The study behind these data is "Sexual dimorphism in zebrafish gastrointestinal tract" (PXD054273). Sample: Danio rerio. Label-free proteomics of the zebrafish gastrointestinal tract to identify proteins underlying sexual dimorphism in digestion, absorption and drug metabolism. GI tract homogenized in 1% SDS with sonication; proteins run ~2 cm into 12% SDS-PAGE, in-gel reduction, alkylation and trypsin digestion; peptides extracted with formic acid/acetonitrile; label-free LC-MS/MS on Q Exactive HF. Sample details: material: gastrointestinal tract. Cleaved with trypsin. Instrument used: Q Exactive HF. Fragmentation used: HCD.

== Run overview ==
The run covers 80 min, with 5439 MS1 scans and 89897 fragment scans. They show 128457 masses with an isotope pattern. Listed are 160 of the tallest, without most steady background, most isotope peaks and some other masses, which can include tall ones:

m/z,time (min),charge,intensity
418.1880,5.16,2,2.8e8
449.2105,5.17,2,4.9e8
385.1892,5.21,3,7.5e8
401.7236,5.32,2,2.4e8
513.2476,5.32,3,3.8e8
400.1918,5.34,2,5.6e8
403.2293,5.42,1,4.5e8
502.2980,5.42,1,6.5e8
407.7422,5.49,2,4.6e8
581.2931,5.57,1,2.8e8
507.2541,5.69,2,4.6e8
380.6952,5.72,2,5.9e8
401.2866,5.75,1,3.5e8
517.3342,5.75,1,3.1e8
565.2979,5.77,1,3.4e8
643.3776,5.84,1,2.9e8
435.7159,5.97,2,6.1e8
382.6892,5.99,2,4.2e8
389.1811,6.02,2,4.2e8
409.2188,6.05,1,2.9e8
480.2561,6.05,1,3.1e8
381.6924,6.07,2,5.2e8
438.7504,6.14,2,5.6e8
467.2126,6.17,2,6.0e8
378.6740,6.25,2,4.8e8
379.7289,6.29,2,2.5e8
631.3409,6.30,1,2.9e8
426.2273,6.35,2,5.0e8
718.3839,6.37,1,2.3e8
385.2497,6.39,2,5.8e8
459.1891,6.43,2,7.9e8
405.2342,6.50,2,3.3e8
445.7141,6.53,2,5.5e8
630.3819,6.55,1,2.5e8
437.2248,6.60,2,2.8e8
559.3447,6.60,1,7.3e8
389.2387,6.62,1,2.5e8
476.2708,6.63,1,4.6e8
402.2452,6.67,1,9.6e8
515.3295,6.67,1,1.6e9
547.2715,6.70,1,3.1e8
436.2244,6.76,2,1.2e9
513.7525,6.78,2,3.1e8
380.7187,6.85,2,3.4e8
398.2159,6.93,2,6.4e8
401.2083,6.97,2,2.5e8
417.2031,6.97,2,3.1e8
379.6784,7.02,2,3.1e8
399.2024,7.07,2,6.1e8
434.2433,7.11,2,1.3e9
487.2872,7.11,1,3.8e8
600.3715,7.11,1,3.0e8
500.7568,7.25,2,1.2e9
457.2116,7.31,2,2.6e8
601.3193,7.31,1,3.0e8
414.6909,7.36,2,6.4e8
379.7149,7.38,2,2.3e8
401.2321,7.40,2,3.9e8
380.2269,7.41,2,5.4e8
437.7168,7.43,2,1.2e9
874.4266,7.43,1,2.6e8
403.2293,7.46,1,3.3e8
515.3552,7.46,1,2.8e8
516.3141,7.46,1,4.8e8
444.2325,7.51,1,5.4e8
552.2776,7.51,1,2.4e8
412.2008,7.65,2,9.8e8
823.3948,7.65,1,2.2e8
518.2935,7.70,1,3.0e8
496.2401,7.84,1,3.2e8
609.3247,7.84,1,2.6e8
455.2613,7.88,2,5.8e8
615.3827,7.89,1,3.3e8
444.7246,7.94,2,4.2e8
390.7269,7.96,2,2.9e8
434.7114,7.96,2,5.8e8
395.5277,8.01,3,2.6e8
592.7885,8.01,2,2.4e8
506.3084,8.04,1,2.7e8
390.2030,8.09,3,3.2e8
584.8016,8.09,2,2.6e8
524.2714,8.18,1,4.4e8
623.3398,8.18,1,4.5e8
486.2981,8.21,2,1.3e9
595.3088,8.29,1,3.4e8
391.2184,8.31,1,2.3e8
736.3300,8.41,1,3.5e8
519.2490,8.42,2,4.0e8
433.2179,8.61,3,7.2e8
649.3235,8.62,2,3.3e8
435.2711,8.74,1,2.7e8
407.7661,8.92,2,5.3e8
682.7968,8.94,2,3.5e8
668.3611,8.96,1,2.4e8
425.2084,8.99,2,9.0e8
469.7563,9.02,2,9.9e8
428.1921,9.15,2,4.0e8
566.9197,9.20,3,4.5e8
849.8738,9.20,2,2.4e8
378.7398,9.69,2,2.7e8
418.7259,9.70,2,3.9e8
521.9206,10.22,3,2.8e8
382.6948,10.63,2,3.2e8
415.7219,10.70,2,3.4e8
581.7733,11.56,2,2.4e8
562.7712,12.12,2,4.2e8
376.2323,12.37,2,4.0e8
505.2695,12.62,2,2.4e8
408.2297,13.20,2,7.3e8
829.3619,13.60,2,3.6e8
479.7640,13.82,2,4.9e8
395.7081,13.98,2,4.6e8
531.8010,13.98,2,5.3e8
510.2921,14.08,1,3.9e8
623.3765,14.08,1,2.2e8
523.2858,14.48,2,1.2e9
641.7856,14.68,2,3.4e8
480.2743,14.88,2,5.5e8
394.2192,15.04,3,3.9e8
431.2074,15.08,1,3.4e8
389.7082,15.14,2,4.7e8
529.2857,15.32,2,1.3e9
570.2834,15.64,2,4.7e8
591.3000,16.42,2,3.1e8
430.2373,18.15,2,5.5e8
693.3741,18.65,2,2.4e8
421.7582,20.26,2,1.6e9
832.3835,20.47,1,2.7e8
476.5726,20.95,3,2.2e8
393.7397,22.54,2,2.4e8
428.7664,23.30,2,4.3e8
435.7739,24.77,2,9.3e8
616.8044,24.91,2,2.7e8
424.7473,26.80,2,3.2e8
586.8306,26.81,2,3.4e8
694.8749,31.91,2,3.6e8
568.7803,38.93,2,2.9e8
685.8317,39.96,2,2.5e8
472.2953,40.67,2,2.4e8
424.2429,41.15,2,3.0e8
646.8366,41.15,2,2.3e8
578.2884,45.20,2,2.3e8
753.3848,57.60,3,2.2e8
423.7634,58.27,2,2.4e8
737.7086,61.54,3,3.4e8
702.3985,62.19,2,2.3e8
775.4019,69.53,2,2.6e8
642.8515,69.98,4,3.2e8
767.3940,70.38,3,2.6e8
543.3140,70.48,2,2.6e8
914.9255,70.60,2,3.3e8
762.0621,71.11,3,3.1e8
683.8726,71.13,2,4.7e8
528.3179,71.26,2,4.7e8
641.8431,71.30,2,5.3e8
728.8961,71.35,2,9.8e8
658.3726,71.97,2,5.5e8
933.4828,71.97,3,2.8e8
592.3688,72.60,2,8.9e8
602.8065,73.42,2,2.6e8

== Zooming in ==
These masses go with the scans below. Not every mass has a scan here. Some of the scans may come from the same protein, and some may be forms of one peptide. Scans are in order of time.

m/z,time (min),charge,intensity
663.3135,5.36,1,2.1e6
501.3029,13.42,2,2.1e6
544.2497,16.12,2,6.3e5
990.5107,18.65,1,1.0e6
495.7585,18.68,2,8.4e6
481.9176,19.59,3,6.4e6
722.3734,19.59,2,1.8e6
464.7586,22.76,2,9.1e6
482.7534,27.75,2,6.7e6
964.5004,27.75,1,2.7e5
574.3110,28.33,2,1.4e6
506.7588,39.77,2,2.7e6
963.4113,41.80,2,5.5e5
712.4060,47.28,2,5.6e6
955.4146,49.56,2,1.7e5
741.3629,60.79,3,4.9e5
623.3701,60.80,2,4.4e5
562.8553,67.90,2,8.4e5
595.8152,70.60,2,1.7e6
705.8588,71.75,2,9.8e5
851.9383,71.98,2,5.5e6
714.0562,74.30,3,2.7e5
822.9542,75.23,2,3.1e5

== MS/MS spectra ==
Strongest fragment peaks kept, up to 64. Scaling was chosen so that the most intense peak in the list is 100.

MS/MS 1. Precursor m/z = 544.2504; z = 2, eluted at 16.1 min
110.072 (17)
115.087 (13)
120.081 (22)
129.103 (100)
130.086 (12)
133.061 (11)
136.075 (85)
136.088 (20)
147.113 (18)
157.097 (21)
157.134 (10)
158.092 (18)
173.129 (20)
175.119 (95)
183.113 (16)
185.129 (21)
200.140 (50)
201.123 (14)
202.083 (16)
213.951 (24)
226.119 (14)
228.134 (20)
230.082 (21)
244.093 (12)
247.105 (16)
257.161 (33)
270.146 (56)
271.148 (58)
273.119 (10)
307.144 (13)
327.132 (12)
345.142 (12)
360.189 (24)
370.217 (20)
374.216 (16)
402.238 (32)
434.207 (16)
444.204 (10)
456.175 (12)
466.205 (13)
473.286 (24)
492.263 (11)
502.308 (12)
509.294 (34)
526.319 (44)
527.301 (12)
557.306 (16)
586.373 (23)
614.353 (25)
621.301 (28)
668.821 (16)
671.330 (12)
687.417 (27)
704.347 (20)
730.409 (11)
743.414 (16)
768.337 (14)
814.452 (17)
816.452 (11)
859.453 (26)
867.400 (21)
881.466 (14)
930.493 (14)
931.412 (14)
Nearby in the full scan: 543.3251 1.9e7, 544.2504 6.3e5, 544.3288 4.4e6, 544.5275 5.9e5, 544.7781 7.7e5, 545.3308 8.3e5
Sequences that fit:
1) GVYM(ox)EM(ox)LGR (99%)
Peaks accounted for:
- 175.12: y1
- 492.26: y4
- 621.30: y5
- 768.34: y6
- 931.41: y7
- 466.21: y7^2+
- 157.10: b2
- 158.09: y1-17
- 557.31: y5-64
- 867.40: y7-64
- 434.21: y7-64^2+
- 129.10: a2
- 136.08: imm. Y

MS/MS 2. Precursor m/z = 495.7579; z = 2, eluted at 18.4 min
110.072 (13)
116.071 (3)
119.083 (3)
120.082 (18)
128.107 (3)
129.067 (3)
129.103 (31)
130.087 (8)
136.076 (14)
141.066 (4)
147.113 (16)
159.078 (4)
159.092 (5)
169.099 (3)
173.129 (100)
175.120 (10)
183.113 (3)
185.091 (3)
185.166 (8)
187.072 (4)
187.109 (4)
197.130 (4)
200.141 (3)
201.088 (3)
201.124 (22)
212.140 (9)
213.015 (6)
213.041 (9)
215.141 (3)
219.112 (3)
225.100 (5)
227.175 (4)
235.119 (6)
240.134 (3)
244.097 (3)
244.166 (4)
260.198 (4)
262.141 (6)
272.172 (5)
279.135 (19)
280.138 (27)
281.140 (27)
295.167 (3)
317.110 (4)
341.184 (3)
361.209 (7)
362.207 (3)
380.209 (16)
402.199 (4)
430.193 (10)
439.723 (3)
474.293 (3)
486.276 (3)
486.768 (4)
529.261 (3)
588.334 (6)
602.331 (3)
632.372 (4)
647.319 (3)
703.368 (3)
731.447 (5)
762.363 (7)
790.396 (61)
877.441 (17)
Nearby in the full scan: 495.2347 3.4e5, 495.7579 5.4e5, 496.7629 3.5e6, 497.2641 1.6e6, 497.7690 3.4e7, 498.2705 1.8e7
Sequences that fit:
1) SISDNLVDK (99%)
Peaks accounted for:
- 147.11: y1
- 262.14: y2
- 361.21: y3
- 474.29: y4
- 588.33: y5
- 703.37: y6
- 790.40: y7
- 201.12: b2
- 129.10: y1-18
- 130.09: y1-17
- 183.11: b2-18
- 173.13: a2
- 317.11: SDN internal
- 430.19: ISDN internal

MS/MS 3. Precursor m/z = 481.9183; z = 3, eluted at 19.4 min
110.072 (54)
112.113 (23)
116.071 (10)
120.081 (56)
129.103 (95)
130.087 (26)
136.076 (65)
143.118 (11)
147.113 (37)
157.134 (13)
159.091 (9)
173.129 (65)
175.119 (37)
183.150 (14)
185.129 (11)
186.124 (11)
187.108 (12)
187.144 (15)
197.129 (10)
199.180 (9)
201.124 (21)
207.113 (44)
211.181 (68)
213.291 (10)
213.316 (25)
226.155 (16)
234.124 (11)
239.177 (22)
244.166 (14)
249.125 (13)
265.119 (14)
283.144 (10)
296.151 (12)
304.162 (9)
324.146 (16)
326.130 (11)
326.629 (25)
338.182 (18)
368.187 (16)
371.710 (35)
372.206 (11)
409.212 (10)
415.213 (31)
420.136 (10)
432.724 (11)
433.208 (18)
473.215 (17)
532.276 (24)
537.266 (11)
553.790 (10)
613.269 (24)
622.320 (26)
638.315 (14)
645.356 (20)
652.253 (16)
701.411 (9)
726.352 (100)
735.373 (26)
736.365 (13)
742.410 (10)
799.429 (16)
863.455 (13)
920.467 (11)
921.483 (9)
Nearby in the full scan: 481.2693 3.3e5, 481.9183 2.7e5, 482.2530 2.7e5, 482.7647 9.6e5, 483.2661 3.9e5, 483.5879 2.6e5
Sequences that fit:
1) TVHWGKPTDFQK (99%)
Peaks accounted for:
- 147.11: y1
- 537.27: y4
- 638.32: y5
- 735.37: y6
- 368.19: y6^2+
- 863.46: y7
- 553.79: y9^2+
- 622.32: y10^2+
- 415.21: y10^3+
- 201.12: b2
- 338.18: b3
- 129.10: y1-18
- 130.09: y1-17
- 173.13: a2
- 372.21: WGK internal
- 110.07: imm. H
- 120.08: imm. F
- 159.09: imm. W

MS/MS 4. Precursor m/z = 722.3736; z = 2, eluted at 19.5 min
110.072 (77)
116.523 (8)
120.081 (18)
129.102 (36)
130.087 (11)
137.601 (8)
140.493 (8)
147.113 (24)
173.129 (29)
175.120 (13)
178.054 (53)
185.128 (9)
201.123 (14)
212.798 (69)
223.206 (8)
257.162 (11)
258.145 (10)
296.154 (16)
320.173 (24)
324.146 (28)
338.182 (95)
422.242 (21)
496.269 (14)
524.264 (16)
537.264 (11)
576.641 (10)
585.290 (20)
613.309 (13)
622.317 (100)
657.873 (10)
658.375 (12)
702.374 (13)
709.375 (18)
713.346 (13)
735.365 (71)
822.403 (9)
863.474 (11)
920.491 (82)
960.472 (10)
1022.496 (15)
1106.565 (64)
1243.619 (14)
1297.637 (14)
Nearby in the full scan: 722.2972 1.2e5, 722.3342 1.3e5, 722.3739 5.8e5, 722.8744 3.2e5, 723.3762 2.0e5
Same neutral mass as scan 3, in a different charge state and at about the same time. Shared peaks include scan 3's b2, b3, y1, y4, y6, y7 and y10^2+.
Sequences that fit:
1) TVHWGKPTDFQK (99%)
Peaks accounted for:
- 147.11: y1
- 422.24: y3
- 537.26: y4
- 735.37: y6
- 863.47: y7
- 920.49: y8
- 1106.57: y9
- 1243.62: y10
- 622.32: y10^2+
- 201.12: b2
- 338.18: b3
- 524.26: b4
- 709.38: b6
- 1022.50: b9
- 585.29: b10^2+
- 1297.64: b11
- 129.10: y1-18
- 130.09: y1-17
- 257.16: y2-18
- 258.15: y2-17
- 613.31: y10-18^2+
- 320.17: b3-18
- 173.13: a2
- 496.27: a4
- 324.15: HW internal
- 110.07: imm. H
- 120.08: imm. F

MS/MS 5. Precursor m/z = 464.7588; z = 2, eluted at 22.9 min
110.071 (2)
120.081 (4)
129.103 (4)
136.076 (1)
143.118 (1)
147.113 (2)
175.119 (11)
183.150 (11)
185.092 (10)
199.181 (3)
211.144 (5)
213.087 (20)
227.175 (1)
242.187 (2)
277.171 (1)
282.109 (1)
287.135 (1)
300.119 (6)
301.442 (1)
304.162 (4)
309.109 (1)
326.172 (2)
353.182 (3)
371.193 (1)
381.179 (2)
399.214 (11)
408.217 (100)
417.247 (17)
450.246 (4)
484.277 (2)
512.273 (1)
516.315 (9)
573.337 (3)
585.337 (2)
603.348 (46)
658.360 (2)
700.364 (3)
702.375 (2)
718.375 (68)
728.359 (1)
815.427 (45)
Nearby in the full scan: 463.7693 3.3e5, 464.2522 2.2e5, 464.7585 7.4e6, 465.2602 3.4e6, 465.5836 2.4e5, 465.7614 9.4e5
Sequences that fit:
1) LPDSVIER (99%)
Peaks accounted for:
- 175.12: y1
- 304.16: y2
- 417.25: y3
- 516.32: y4
- 603.35: y5
- 718.38: y6
- 815.43: y7
- 408.22: y7^2+
- 211.14: b2
- 326.17: b3
- 512.27: b5
- 287.14: y2-17
- 585.34: y5-18
- 700.36: y6-18
- 399.21: y7-18^2+
- 183.15: a2
- 484.28: a5
- 185.09: PD-28 internal
- 213.09: PD internal
- 282.11: PDS-18 internal
- 300.12: PDS internal

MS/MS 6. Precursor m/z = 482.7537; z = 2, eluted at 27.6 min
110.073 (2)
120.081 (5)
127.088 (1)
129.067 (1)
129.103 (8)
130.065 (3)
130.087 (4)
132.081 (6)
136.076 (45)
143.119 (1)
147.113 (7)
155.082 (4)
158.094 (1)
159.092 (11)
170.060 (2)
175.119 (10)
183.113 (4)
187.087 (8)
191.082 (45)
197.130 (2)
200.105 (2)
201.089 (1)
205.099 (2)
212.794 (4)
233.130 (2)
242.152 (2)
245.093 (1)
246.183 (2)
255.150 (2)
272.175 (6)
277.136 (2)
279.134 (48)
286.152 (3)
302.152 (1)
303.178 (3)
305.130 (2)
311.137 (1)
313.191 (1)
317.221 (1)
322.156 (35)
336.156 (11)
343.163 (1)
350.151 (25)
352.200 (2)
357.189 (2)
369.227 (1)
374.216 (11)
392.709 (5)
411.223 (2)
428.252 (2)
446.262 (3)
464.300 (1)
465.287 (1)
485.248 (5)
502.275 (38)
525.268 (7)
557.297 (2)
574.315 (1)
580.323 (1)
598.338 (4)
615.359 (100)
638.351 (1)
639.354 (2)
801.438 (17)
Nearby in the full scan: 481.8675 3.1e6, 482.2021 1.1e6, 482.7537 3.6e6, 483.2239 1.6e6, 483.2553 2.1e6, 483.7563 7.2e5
Sequences that fit:
1) YWIQAQR (99%)
Peaks accounted for:
- 175.12: y1
- 303.18: y2
- 374.22: y3
- 502.28: y4
- 615.36: y5
- 801.44: y6
- 350.15: b2
- 158.09: y1-17
- 286.15: y2-17
- 357.19: y3-17
- 485.25: y4-17
- 598.34: y5-17
- 392.71: y6-17^2+
- 322.16: a2
- 200.11: QA internal
- 242.15: IQ internal
- 136.08: imm. Y
- 159.09: imm. W

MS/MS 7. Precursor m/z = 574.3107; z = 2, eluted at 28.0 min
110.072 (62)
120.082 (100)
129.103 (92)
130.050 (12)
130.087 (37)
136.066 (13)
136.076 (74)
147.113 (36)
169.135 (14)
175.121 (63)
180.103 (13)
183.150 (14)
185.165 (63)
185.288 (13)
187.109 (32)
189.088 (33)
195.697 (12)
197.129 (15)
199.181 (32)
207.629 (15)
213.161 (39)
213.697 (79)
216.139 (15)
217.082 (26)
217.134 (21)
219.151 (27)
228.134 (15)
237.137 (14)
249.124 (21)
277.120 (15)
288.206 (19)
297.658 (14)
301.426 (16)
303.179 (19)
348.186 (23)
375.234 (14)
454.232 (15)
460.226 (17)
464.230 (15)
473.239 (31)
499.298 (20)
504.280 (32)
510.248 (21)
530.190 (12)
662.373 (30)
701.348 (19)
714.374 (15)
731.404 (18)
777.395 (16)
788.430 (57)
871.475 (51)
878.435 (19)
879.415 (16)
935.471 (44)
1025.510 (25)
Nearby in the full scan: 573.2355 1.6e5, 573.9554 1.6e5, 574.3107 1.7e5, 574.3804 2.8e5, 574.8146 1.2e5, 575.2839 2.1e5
Sequences that fit:
1) VLM(ox)GNIEISR (99%)
Peaks accounted for:
- 175.12: y1
- 375.23: y3
- 504.28: y4
- 731.40: y6
- 788.43: y7
- 935.47: y8
- 213.16: b2
- 714.37: y6-17
- 185.17: a2

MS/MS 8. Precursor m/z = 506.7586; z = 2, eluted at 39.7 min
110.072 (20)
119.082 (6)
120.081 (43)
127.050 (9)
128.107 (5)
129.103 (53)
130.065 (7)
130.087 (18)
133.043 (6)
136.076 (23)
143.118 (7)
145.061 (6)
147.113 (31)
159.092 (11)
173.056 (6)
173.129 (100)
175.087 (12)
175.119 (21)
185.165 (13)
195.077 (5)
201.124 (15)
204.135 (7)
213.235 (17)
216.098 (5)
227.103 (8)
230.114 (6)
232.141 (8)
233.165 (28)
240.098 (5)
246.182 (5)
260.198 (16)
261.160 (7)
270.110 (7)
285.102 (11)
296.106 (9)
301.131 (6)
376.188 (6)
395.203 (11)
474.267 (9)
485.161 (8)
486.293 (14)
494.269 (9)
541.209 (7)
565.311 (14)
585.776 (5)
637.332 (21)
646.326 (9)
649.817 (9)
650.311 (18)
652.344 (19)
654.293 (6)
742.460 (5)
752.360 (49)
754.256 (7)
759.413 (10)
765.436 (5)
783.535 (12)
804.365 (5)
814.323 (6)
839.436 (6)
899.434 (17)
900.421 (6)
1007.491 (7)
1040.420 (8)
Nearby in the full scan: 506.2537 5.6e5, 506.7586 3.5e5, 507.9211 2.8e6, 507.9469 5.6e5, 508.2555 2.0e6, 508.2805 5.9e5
Sequences that fit:
1) LFDYAVER (99%)
Peaks accounted for:
- 175.12: y1
- 474.27: y4
- 637.33: y5
- 752.36: y6
- 899.43: y7
- 261.16: b2
- 376.19: b3
- 233.17: a2
- 120.08: imm. F
- 136.08: imm. Y

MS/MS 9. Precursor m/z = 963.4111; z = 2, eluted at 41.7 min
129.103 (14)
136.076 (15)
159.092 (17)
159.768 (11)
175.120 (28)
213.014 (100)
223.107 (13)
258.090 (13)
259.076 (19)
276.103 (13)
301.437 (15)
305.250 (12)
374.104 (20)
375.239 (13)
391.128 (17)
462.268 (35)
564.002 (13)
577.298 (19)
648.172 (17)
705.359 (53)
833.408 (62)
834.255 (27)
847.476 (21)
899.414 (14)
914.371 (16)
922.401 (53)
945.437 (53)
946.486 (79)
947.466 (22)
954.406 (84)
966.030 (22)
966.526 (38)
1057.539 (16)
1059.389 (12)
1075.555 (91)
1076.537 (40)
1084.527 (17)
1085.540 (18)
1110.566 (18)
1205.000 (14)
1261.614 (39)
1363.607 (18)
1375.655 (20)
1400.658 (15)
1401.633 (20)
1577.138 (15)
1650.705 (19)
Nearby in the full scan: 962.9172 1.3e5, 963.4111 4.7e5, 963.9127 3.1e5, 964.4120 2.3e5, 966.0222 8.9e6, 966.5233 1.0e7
Sequences that fit:
1) QM(ox)DC(cam)NWELQQDSSIR (99%)
Peaks accounted for:
- 175.12: y1
- 375.24: y3
- 462.27: y4
- 577.30: y5
- 705.36: y6
- 833.41: y7
- 946.49: y8
- 1075.56: y9
- 1261.61: y10
- 1375.66: y11
- 1650.71: y13
- 276.10: b2
- 391.13: b3
- 1057.54: y9-18
- 258.09: b2-18
- 259.08: b2-17
- 374.10: b3-17
- 648.17: b5-17
- 834.26: b6-17
- 954.41: parent-18^2+
- 159.09: imm. W

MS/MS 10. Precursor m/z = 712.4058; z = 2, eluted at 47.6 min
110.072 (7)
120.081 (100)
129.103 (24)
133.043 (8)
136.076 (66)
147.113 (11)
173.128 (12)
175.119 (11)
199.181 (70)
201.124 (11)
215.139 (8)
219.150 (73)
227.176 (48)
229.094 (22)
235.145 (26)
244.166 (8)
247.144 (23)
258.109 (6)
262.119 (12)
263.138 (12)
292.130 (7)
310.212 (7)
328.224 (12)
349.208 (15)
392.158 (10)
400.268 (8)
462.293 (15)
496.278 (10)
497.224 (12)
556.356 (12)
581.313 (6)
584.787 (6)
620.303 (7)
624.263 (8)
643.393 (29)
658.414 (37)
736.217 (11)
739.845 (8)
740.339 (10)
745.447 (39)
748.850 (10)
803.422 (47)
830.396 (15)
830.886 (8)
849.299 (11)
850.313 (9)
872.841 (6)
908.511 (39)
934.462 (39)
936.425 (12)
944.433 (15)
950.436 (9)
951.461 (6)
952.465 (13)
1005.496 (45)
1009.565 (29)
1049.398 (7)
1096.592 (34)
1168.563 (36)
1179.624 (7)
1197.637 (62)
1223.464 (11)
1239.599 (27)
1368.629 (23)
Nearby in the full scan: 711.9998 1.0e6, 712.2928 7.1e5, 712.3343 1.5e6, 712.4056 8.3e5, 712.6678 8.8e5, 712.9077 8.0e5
Sequences that fit:
1) LLTSTYSPVLTTK (99%)
Peaks accounted for:
- 147.11: y1
- 349.21: y3
- 462.29: y4
- 658.41: y6
- 745.45: y7
- 908.51: y8
- 1009.57: y9
- 1096.59: y10
- 1197.64: y11
- 227.18: b2
- 328.22: b3
- 129.10: y1-18
- 496.28: y9-18^2+
- 1179.62: y11-18
- 310.21: b3-18
- 199.18: a2
- 136.08: imm. Y
Likely co-fragmented peptide: VFNNYQEAYAMC(cam)SGVRPK (3+), giving y2 244.17, b2 247.14, y3 400.27, y5 556.36, y6 643.39, y7 803.42, y8 934.46, y9 1005.50, y10 1168.56, y11 1239.60

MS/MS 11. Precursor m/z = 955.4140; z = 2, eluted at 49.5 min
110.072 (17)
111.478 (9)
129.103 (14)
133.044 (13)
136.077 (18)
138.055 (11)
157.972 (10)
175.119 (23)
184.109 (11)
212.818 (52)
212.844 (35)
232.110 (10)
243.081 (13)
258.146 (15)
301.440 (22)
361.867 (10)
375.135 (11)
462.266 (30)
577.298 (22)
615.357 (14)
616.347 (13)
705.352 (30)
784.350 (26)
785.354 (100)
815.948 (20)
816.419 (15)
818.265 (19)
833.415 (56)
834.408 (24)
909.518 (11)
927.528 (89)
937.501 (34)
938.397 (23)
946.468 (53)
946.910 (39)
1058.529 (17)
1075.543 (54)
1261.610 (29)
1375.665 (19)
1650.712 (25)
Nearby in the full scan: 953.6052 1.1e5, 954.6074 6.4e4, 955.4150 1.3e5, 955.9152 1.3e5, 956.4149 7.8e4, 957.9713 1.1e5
Compared with scan 9, the neutral mass is about 15.99 Da lighter. The peaks in common include that scan's y4, y5, y6, y7, y9, y10, y11 and y13. Shifted by that mass: scan 9's b3 to 375.14.
Sequences that fit:
1) QMDC(cam)NWELQQDSSIR (99%)
Peaks accounted for:
- 175.12: y1
- 462.27: y4
- 577.30: y5
- 705.35: y6
- 833.42: y7
- 1075.54: y9
- 1261.61: y10
- 1375.67: y11
- 1650.71: y13
- 375.14: b3
- 1058.53: y9-17
- 243.08: b2-17
- 818.27: b6-17
- 232.11: a2
- 946.91: parent-17^2+
- 133.04: imm. C(cam)

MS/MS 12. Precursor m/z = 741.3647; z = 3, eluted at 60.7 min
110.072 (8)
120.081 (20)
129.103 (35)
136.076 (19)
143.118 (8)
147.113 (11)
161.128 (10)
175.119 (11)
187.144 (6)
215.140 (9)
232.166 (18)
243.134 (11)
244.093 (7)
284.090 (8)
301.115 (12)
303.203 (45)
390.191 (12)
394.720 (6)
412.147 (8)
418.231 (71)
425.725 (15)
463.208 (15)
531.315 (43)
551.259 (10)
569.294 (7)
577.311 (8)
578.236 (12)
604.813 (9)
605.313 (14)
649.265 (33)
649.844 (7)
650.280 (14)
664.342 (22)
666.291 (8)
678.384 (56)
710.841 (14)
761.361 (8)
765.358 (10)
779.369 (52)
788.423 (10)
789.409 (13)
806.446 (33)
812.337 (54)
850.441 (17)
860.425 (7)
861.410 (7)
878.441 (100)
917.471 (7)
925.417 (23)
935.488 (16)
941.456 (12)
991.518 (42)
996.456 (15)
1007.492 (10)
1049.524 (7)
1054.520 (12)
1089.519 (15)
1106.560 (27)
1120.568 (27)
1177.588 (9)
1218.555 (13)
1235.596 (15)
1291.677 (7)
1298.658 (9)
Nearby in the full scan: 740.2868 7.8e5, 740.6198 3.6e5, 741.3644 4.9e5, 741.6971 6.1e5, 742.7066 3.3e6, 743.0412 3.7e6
Sequences that fit:
1) KVPEGAETEITAALYADQC(cam)R (90%)
Peaks accounted for:
- 175.12: y1
- 463.21: y3
- 578.24: y4
- 649.27: y5
- 812.34: y6
- 925.42: y7
- 996.46: y8
- 941.46: b9
- 569.29: b11-18^2+
- 604.81: b12-18^2+
- 136.08: imm. Y

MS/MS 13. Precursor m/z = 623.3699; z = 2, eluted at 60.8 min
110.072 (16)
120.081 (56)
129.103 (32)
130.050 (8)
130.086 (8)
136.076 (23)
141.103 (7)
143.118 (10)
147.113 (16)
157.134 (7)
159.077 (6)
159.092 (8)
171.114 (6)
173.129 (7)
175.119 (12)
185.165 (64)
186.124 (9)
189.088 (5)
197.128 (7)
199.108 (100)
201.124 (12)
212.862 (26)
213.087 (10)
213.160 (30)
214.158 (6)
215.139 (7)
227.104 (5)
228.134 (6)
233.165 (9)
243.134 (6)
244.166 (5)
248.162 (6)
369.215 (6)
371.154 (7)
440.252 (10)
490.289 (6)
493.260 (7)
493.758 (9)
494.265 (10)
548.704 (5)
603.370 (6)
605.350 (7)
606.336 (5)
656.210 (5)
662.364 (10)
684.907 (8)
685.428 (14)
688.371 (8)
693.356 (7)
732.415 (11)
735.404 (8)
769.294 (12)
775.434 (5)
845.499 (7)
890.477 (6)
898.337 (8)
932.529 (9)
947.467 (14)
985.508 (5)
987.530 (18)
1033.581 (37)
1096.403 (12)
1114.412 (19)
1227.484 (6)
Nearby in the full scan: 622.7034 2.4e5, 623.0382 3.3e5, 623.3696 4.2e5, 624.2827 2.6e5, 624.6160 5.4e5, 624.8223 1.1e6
Sequences that fit:
1) LVTSIELLETK (99%)
Peaks accounted for:
- 147.11: y1
- 248.16: y2
- 490.29: y4
- 603.37: y5
- 732.42: y6
- 845.50: y7
- 932.53: y8
- 1033.58: y9
- 213.16: b2
- 129.10: y1-18
- 130.09: y1-17
- 185.17: a2

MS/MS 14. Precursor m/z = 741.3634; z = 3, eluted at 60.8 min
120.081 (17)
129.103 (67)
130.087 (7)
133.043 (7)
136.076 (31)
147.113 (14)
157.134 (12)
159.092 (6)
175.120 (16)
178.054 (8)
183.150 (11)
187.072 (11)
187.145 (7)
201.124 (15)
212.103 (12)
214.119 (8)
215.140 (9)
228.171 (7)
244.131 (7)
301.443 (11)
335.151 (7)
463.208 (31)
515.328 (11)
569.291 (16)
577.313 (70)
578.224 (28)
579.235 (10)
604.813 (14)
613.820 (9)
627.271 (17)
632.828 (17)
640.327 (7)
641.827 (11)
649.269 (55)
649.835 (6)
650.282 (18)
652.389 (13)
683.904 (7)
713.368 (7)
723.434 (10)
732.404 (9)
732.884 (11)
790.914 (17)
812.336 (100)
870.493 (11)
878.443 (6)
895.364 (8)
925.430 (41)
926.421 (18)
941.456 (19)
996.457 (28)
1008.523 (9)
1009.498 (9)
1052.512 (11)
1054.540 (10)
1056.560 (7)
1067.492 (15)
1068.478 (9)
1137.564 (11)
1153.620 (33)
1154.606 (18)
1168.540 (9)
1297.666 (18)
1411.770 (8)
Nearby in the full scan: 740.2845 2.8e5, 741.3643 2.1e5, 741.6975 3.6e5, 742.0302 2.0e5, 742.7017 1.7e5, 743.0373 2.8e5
The same precursor as scan 12 and at about the same time. Recurring here: that scan's b9, y1, y3, y5, y6, y7 and y8.
Sequences that fit:
1) KVPEGAETEITAALYADQC(cam)R (99%)
Peaks accounted for:
- 175.12: y1
- 335.15: y2
- 463.21: y3
- 649.27: y5
- 812.34: y6
- 925.43: y7
- 996.46: y8
- 1067.49: y9
- 1168.54: y10
- 228.17: b2
- 941.46: b9
- 1054.54: b10
- 613.82: b12^2+
- 1297.67: b13
- 569.29: b11-18^2+
- 604.81: b12-18^2+
- 640.33: b13-18^2+
- 187.07: EG internal
- 187.15: IT-28 internal
- 215.14: IT internal
- 244.13: TAA internal
- 133.04: imm. C(cam)
- 136.08: imm. Y

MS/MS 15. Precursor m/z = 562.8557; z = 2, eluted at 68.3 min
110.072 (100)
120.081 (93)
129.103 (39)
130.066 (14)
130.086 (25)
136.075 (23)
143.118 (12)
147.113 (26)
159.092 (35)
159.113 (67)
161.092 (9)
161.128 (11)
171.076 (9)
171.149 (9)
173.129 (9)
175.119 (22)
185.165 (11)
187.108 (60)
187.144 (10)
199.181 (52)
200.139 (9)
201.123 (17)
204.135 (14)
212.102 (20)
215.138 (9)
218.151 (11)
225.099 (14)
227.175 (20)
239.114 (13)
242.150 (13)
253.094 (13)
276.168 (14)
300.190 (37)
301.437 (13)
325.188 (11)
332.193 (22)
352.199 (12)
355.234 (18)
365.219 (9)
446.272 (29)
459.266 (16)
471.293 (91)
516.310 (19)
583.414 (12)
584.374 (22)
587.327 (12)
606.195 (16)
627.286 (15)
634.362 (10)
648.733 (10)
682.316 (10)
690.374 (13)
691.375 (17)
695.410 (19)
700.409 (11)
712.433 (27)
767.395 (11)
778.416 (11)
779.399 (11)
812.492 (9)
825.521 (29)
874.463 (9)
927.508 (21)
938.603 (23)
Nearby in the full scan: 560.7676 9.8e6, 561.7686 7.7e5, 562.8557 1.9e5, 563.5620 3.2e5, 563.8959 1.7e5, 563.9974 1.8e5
Sequences that fit:
1) SVLLQIPNLK (99%)
Peaks accounted for:
- 147.11: y1
- 471.29: y4
- 584.37: y5
- 712.43: y6
- 825.52: y7
- 938.60: y8
- 187.11: b2
- 300.19: b3
- 129.10: y1-18
- 130.09: y1-17
- 695.41: y6-17
- 159.11: a2
- 325.19: IPN internal
- 355.23: LLQ internal

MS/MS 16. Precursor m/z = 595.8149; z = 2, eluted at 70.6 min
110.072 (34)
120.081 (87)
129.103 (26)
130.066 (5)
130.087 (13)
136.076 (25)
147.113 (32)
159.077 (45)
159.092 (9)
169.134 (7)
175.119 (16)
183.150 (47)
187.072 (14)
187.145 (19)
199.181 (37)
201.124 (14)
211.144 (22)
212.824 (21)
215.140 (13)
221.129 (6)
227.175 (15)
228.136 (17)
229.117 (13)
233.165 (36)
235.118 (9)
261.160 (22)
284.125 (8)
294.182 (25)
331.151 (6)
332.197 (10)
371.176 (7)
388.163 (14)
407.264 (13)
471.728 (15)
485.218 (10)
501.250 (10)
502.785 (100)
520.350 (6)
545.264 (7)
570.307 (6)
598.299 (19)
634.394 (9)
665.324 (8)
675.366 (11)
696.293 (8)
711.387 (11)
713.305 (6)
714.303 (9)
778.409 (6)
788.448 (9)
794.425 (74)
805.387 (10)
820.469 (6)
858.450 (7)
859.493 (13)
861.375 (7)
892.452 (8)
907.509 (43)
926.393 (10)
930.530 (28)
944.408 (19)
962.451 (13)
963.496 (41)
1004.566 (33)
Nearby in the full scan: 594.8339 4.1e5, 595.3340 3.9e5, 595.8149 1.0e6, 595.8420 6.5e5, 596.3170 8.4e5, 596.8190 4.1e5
Sequences that fit:
1) DAPLC(cam)NILFK (99%)
Peaks accounted for:
- 147.11: y1
- 294.18: y2
- 407.26: y3
- 520.35: y4
- 634.39: y5
- 794.43: y6
- 907.51: y7
- 1004.57: y8
- 502.79: y8^2+
- 187.07: b2
- 284.13: b3
- 129.10: y1-18
- 130.09: y1-17
- 159.08: a2
- 183.15: PL-28 internal
- 199.18: IL-28 internal
- 211.14: PL internal
- 227.18: IL internal
- 228.14: NI internal
- 233.17: LF-28 internal
- 261.16: LF internal
- 371.18: PLC(cam) internal
- 388.16: LC(cam)N internal
- 485.22: PLC(cam)N internal
- 501.25: LC(cam)NI internal
- 598.30: PLC(cam)NI internal
- 711.39: PLC(cam)NIL internal
- 120.08: imm. F

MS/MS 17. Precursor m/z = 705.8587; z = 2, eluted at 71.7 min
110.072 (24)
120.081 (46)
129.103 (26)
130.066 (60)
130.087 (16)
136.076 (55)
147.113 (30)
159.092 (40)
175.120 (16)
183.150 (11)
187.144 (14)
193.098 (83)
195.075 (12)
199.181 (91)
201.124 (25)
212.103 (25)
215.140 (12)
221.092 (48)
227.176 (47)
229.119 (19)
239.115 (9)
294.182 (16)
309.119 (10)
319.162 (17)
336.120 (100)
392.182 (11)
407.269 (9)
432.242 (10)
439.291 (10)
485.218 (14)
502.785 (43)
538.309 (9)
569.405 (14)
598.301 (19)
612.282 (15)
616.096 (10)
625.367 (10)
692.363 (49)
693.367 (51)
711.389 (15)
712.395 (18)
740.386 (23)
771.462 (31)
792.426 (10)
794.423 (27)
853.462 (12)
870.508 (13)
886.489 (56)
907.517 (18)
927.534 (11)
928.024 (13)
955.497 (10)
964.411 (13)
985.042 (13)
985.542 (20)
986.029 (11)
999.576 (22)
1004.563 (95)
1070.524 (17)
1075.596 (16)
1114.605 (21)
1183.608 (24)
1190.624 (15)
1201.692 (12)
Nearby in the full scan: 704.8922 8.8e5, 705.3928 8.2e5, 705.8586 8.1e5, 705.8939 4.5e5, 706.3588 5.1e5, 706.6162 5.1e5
Relative to scan 16, the neutral mass is about 220.09 Da heavier. Shared peaks include scan 16's y1, y2, y3, y6, y7, y8 and y8^2+.
Sequences that fit:
1) GYDAPLC(cam)NILFK (99%)
Peaks accounted for:
- 147.11: y1
- 294.18: y2
- 407.27: y3
- 794.42: y6
- 907.52: y7
- 1004.56: y8
- 502.79: y8^2+
- 1075.60: y9
- 538.31: y9^2+
- 1190.62: y10
- 221.09: b2
- 336.12: b3
- 129.10: y1-18
- 130.09: y1-17
- 193.10: a2
- 485.22: PLC(cam)N internal
- 598.30: PLC(cam)NI internal
- 711.39: PLC(cam)NIL internal
- 120.08: imm. F
- 136.08: imm. Y

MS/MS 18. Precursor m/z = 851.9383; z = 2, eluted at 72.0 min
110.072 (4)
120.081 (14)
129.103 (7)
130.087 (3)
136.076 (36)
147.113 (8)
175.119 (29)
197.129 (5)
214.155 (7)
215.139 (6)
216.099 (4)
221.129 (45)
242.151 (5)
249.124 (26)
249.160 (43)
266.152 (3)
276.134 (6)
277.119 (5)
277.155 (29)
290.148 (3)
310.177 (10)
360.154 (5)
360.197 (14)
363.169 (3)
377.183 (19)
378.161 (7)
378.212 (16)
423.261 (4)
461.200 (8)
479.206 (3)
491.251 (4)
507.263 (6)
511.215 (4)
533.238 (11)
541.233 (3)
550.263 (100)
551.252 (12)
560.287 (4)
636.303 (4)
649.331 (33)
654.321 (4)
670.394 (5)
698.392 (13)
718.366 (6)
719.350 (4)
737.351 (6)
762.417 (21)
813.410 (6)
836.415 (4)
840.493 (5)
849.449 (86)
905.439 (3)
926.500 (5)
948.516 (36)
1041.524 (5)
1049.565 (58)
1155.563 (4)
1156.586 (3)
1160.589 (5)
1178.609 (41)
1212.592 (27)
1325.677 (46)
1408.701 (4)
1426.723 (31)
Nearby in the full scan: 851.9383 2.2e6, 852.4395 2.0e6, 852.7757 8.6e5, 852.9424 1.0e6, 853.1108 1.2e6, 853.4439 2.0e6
Sequences that fit:
1) YLTFETVSLVPYDR (99%)
Peaks accounted for:
- 175.12: y1
- 290.15: y2
- 550.26: y4
- 649.33: y5
- 762.42: y6
- 849.45: y7
- 948.52: y8
- 1049.57: y9
- 1178.61: y10
- 1325.68: y11
- 1426.72: y12
- 277.16: b2
- 654.32: b5
- 533.24: y4-17
- 1160.59: y10-18
- 360.20: b3-18
- 507.26: b4-18
- 636.30: b5-18
- 737.35: b6-18
- 836.42: b7-18
- 249.16: a2
- 197.13: VP internal
- 215.14: LT internal
- 221.13: TF-28 internal
- 249.12: TF internal
- 277.12: FE internal
- 491.25: LTFE internal
- 120.08: imm. F
- 136.08: imm. Y

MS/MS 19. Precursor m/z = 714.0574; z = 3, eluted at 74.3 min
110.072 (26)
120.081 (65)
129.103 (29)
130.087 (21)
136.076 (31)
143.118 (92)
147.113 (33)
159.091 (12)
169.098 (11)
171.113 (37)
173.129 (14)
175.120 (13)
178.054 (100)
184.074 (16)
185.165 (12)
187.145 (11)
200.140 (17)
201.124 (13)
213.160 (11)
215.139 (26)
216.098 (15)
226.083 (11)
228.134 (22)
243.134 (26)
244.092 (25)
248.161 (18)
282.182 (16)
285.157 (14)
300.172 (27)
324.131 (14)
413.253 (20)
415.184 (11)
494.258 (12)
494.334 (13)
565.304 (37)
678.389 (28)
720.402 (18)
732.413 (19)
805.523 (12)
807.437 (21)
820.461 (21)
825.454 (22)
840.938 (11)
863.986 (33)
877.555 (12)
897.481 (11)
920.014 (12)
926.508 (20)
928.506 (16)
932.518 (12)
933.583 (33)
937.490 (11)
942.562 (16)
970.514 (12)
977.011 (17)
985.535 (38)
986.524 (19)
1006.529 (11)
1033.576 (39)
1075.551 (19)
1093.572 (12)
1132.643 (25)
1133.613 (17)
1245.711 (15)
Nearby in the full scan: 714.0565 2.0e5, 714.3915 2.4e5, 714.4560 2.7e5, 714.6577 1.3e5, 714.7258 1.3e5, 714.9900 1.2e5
Against scan 13, this peptide measures about 894.43 Da heavier. Recurring here: scan 13's y1, y2, y6, y8 and y9.
Sequences that fit:
1) GLNESGVTHLVTSIELLETK (99%)
Peaks accounted for:
- 147.11: y1
- 248.16: y2
- 732.41: y6
- 932.52: y8
- 1033.58: y9
- 1132.64: y10
- 1245.71: y11
- 820.46: y15^2+
- 863.99: y16^2+
- 928.51: y17^2+
- 985.54: y18^2+
- 171.11: b2
- 285.16: b3
- 129.10: y1-18
- 130.09: y1-17
- 977.01: y18-17^2+
- 143.12: a2
- 110.07: imm. H

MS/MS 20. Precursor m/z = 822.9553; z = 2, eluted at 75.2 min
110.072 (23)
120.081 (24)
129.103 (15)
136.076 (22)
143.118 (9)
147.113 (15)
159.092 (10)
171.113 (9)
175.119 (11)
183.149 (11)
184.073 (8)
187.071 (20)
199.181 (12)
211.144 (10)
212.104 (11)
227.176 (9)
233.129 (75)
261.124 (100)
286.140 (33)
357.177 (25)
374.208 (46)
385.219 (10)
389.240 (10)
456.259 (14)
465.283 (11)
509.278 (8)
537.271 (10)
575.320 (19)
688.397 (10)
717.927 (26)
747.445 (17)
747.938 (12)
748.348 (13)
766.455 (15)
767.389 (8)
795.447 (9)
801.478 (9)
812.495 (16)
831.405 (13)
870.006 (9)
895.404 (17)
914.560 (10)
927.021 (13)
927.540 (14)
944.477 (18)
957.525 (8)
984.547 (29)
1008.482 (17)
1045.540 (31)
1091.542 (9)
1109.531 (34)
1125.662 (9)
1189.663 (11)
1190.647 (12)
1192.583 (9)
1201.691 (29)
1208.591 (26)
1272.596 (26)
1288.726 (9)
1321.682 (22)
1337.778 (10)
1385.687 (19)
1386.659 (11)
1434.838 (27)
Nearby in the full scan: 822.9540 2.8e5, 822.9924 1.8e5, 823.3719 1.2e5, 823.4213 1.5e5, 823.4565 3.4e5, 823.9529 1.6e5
Sequences that fit:
1) DAVAVM(ox)QLLLWLEK (99%)
Peaks accounted for:
- 147.11: y1
- 389.24: y3
- 575.32: y4
- 688.40: y5
- 801.48: y6
- 914.56: y7
- 1189.66: y9
- 1288.73: y10
- 187.07: b2
- 286.14: b3
- 357.18: b4
- 129.10: y1-18
- 1125.66: y9-64
- 159.09: imm. W

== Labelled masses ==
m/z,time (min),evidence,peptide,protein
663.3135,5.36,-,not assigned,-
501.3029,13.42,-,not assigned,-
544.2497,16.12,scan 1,GVYM(ox)EM(ox)LGR,xpnpep2
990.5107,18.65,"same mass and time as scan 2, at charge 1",SISDNLVDK,xpnpep2
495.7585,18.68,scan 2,SISDNLVDK,xpnpep2
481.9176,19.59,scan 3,TVHWGKPTDFQK,xpnpep2
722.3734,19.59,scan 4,TVHWGKPTDFQK,xpnpep2
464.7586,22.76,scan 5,LPDSVIER,xpnpep2
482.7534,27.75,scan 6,YWIQAQR,xpnpep2
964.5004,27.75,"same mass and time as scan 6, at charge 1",YWIQAQR,xpnpep2
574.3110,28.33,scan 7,VLM(ox)GNIEISR,xpnpep2
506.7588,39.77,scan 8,LFDYAVER,acsl4a
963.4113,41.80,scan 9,QM(ox)DC(cam)NWELQQDSSIR,xpnpep2
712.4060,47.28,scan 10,LLTSTYSPVLTTK,xpnpep2
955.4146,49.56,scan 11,QMDC(cam)NWELQQDSSIR,xpnpep2
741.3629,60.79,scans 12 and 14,KVPEGAETEITAALYADQC(cam)R,xpnpep2
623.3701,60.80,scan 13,LVTSIELLETK,acsl4a
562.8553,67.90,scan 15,SVLLQIPNLK,acsl4a
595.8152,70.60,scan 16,DAPLC(cam)NILFK,acsl4a
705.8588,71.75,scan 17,GYDAPLC(cam)NILFK,acsl4a
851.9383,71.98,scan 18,YLTFETVSLVPYDR,xpnpep2
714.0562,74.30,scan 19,GLNESGVTHLVTSIELLETK,acsl4a
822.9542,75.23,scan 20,DAVAVM(ox)QLLLWLEK,xpnpep2

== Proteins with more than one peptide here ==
- Scans 1, 2, 3, 4, 5, 6, 7, 9, 10, 11, 12, 14, 18 and 20: 11 peptides of X-prolyl aminopeptidase (aminopeptidase P) 2, membrane-bound (xpnpep2, Q6ZM25). These scans cover residues 143-164, 208-216, 232-239, 369-381, 399-432, 492-503, 509-518, 527-535 and 612-625 of its 703 residues.
- Scans 8, 13, 15, 16, 17 and 19: 6 peptides of long-chain-fatty-acid--CoA ligase (acsl4a, Q6PFP1). These scans cover residues 78-85, 188-207, 210-219 and 410-421 of its 706 residues.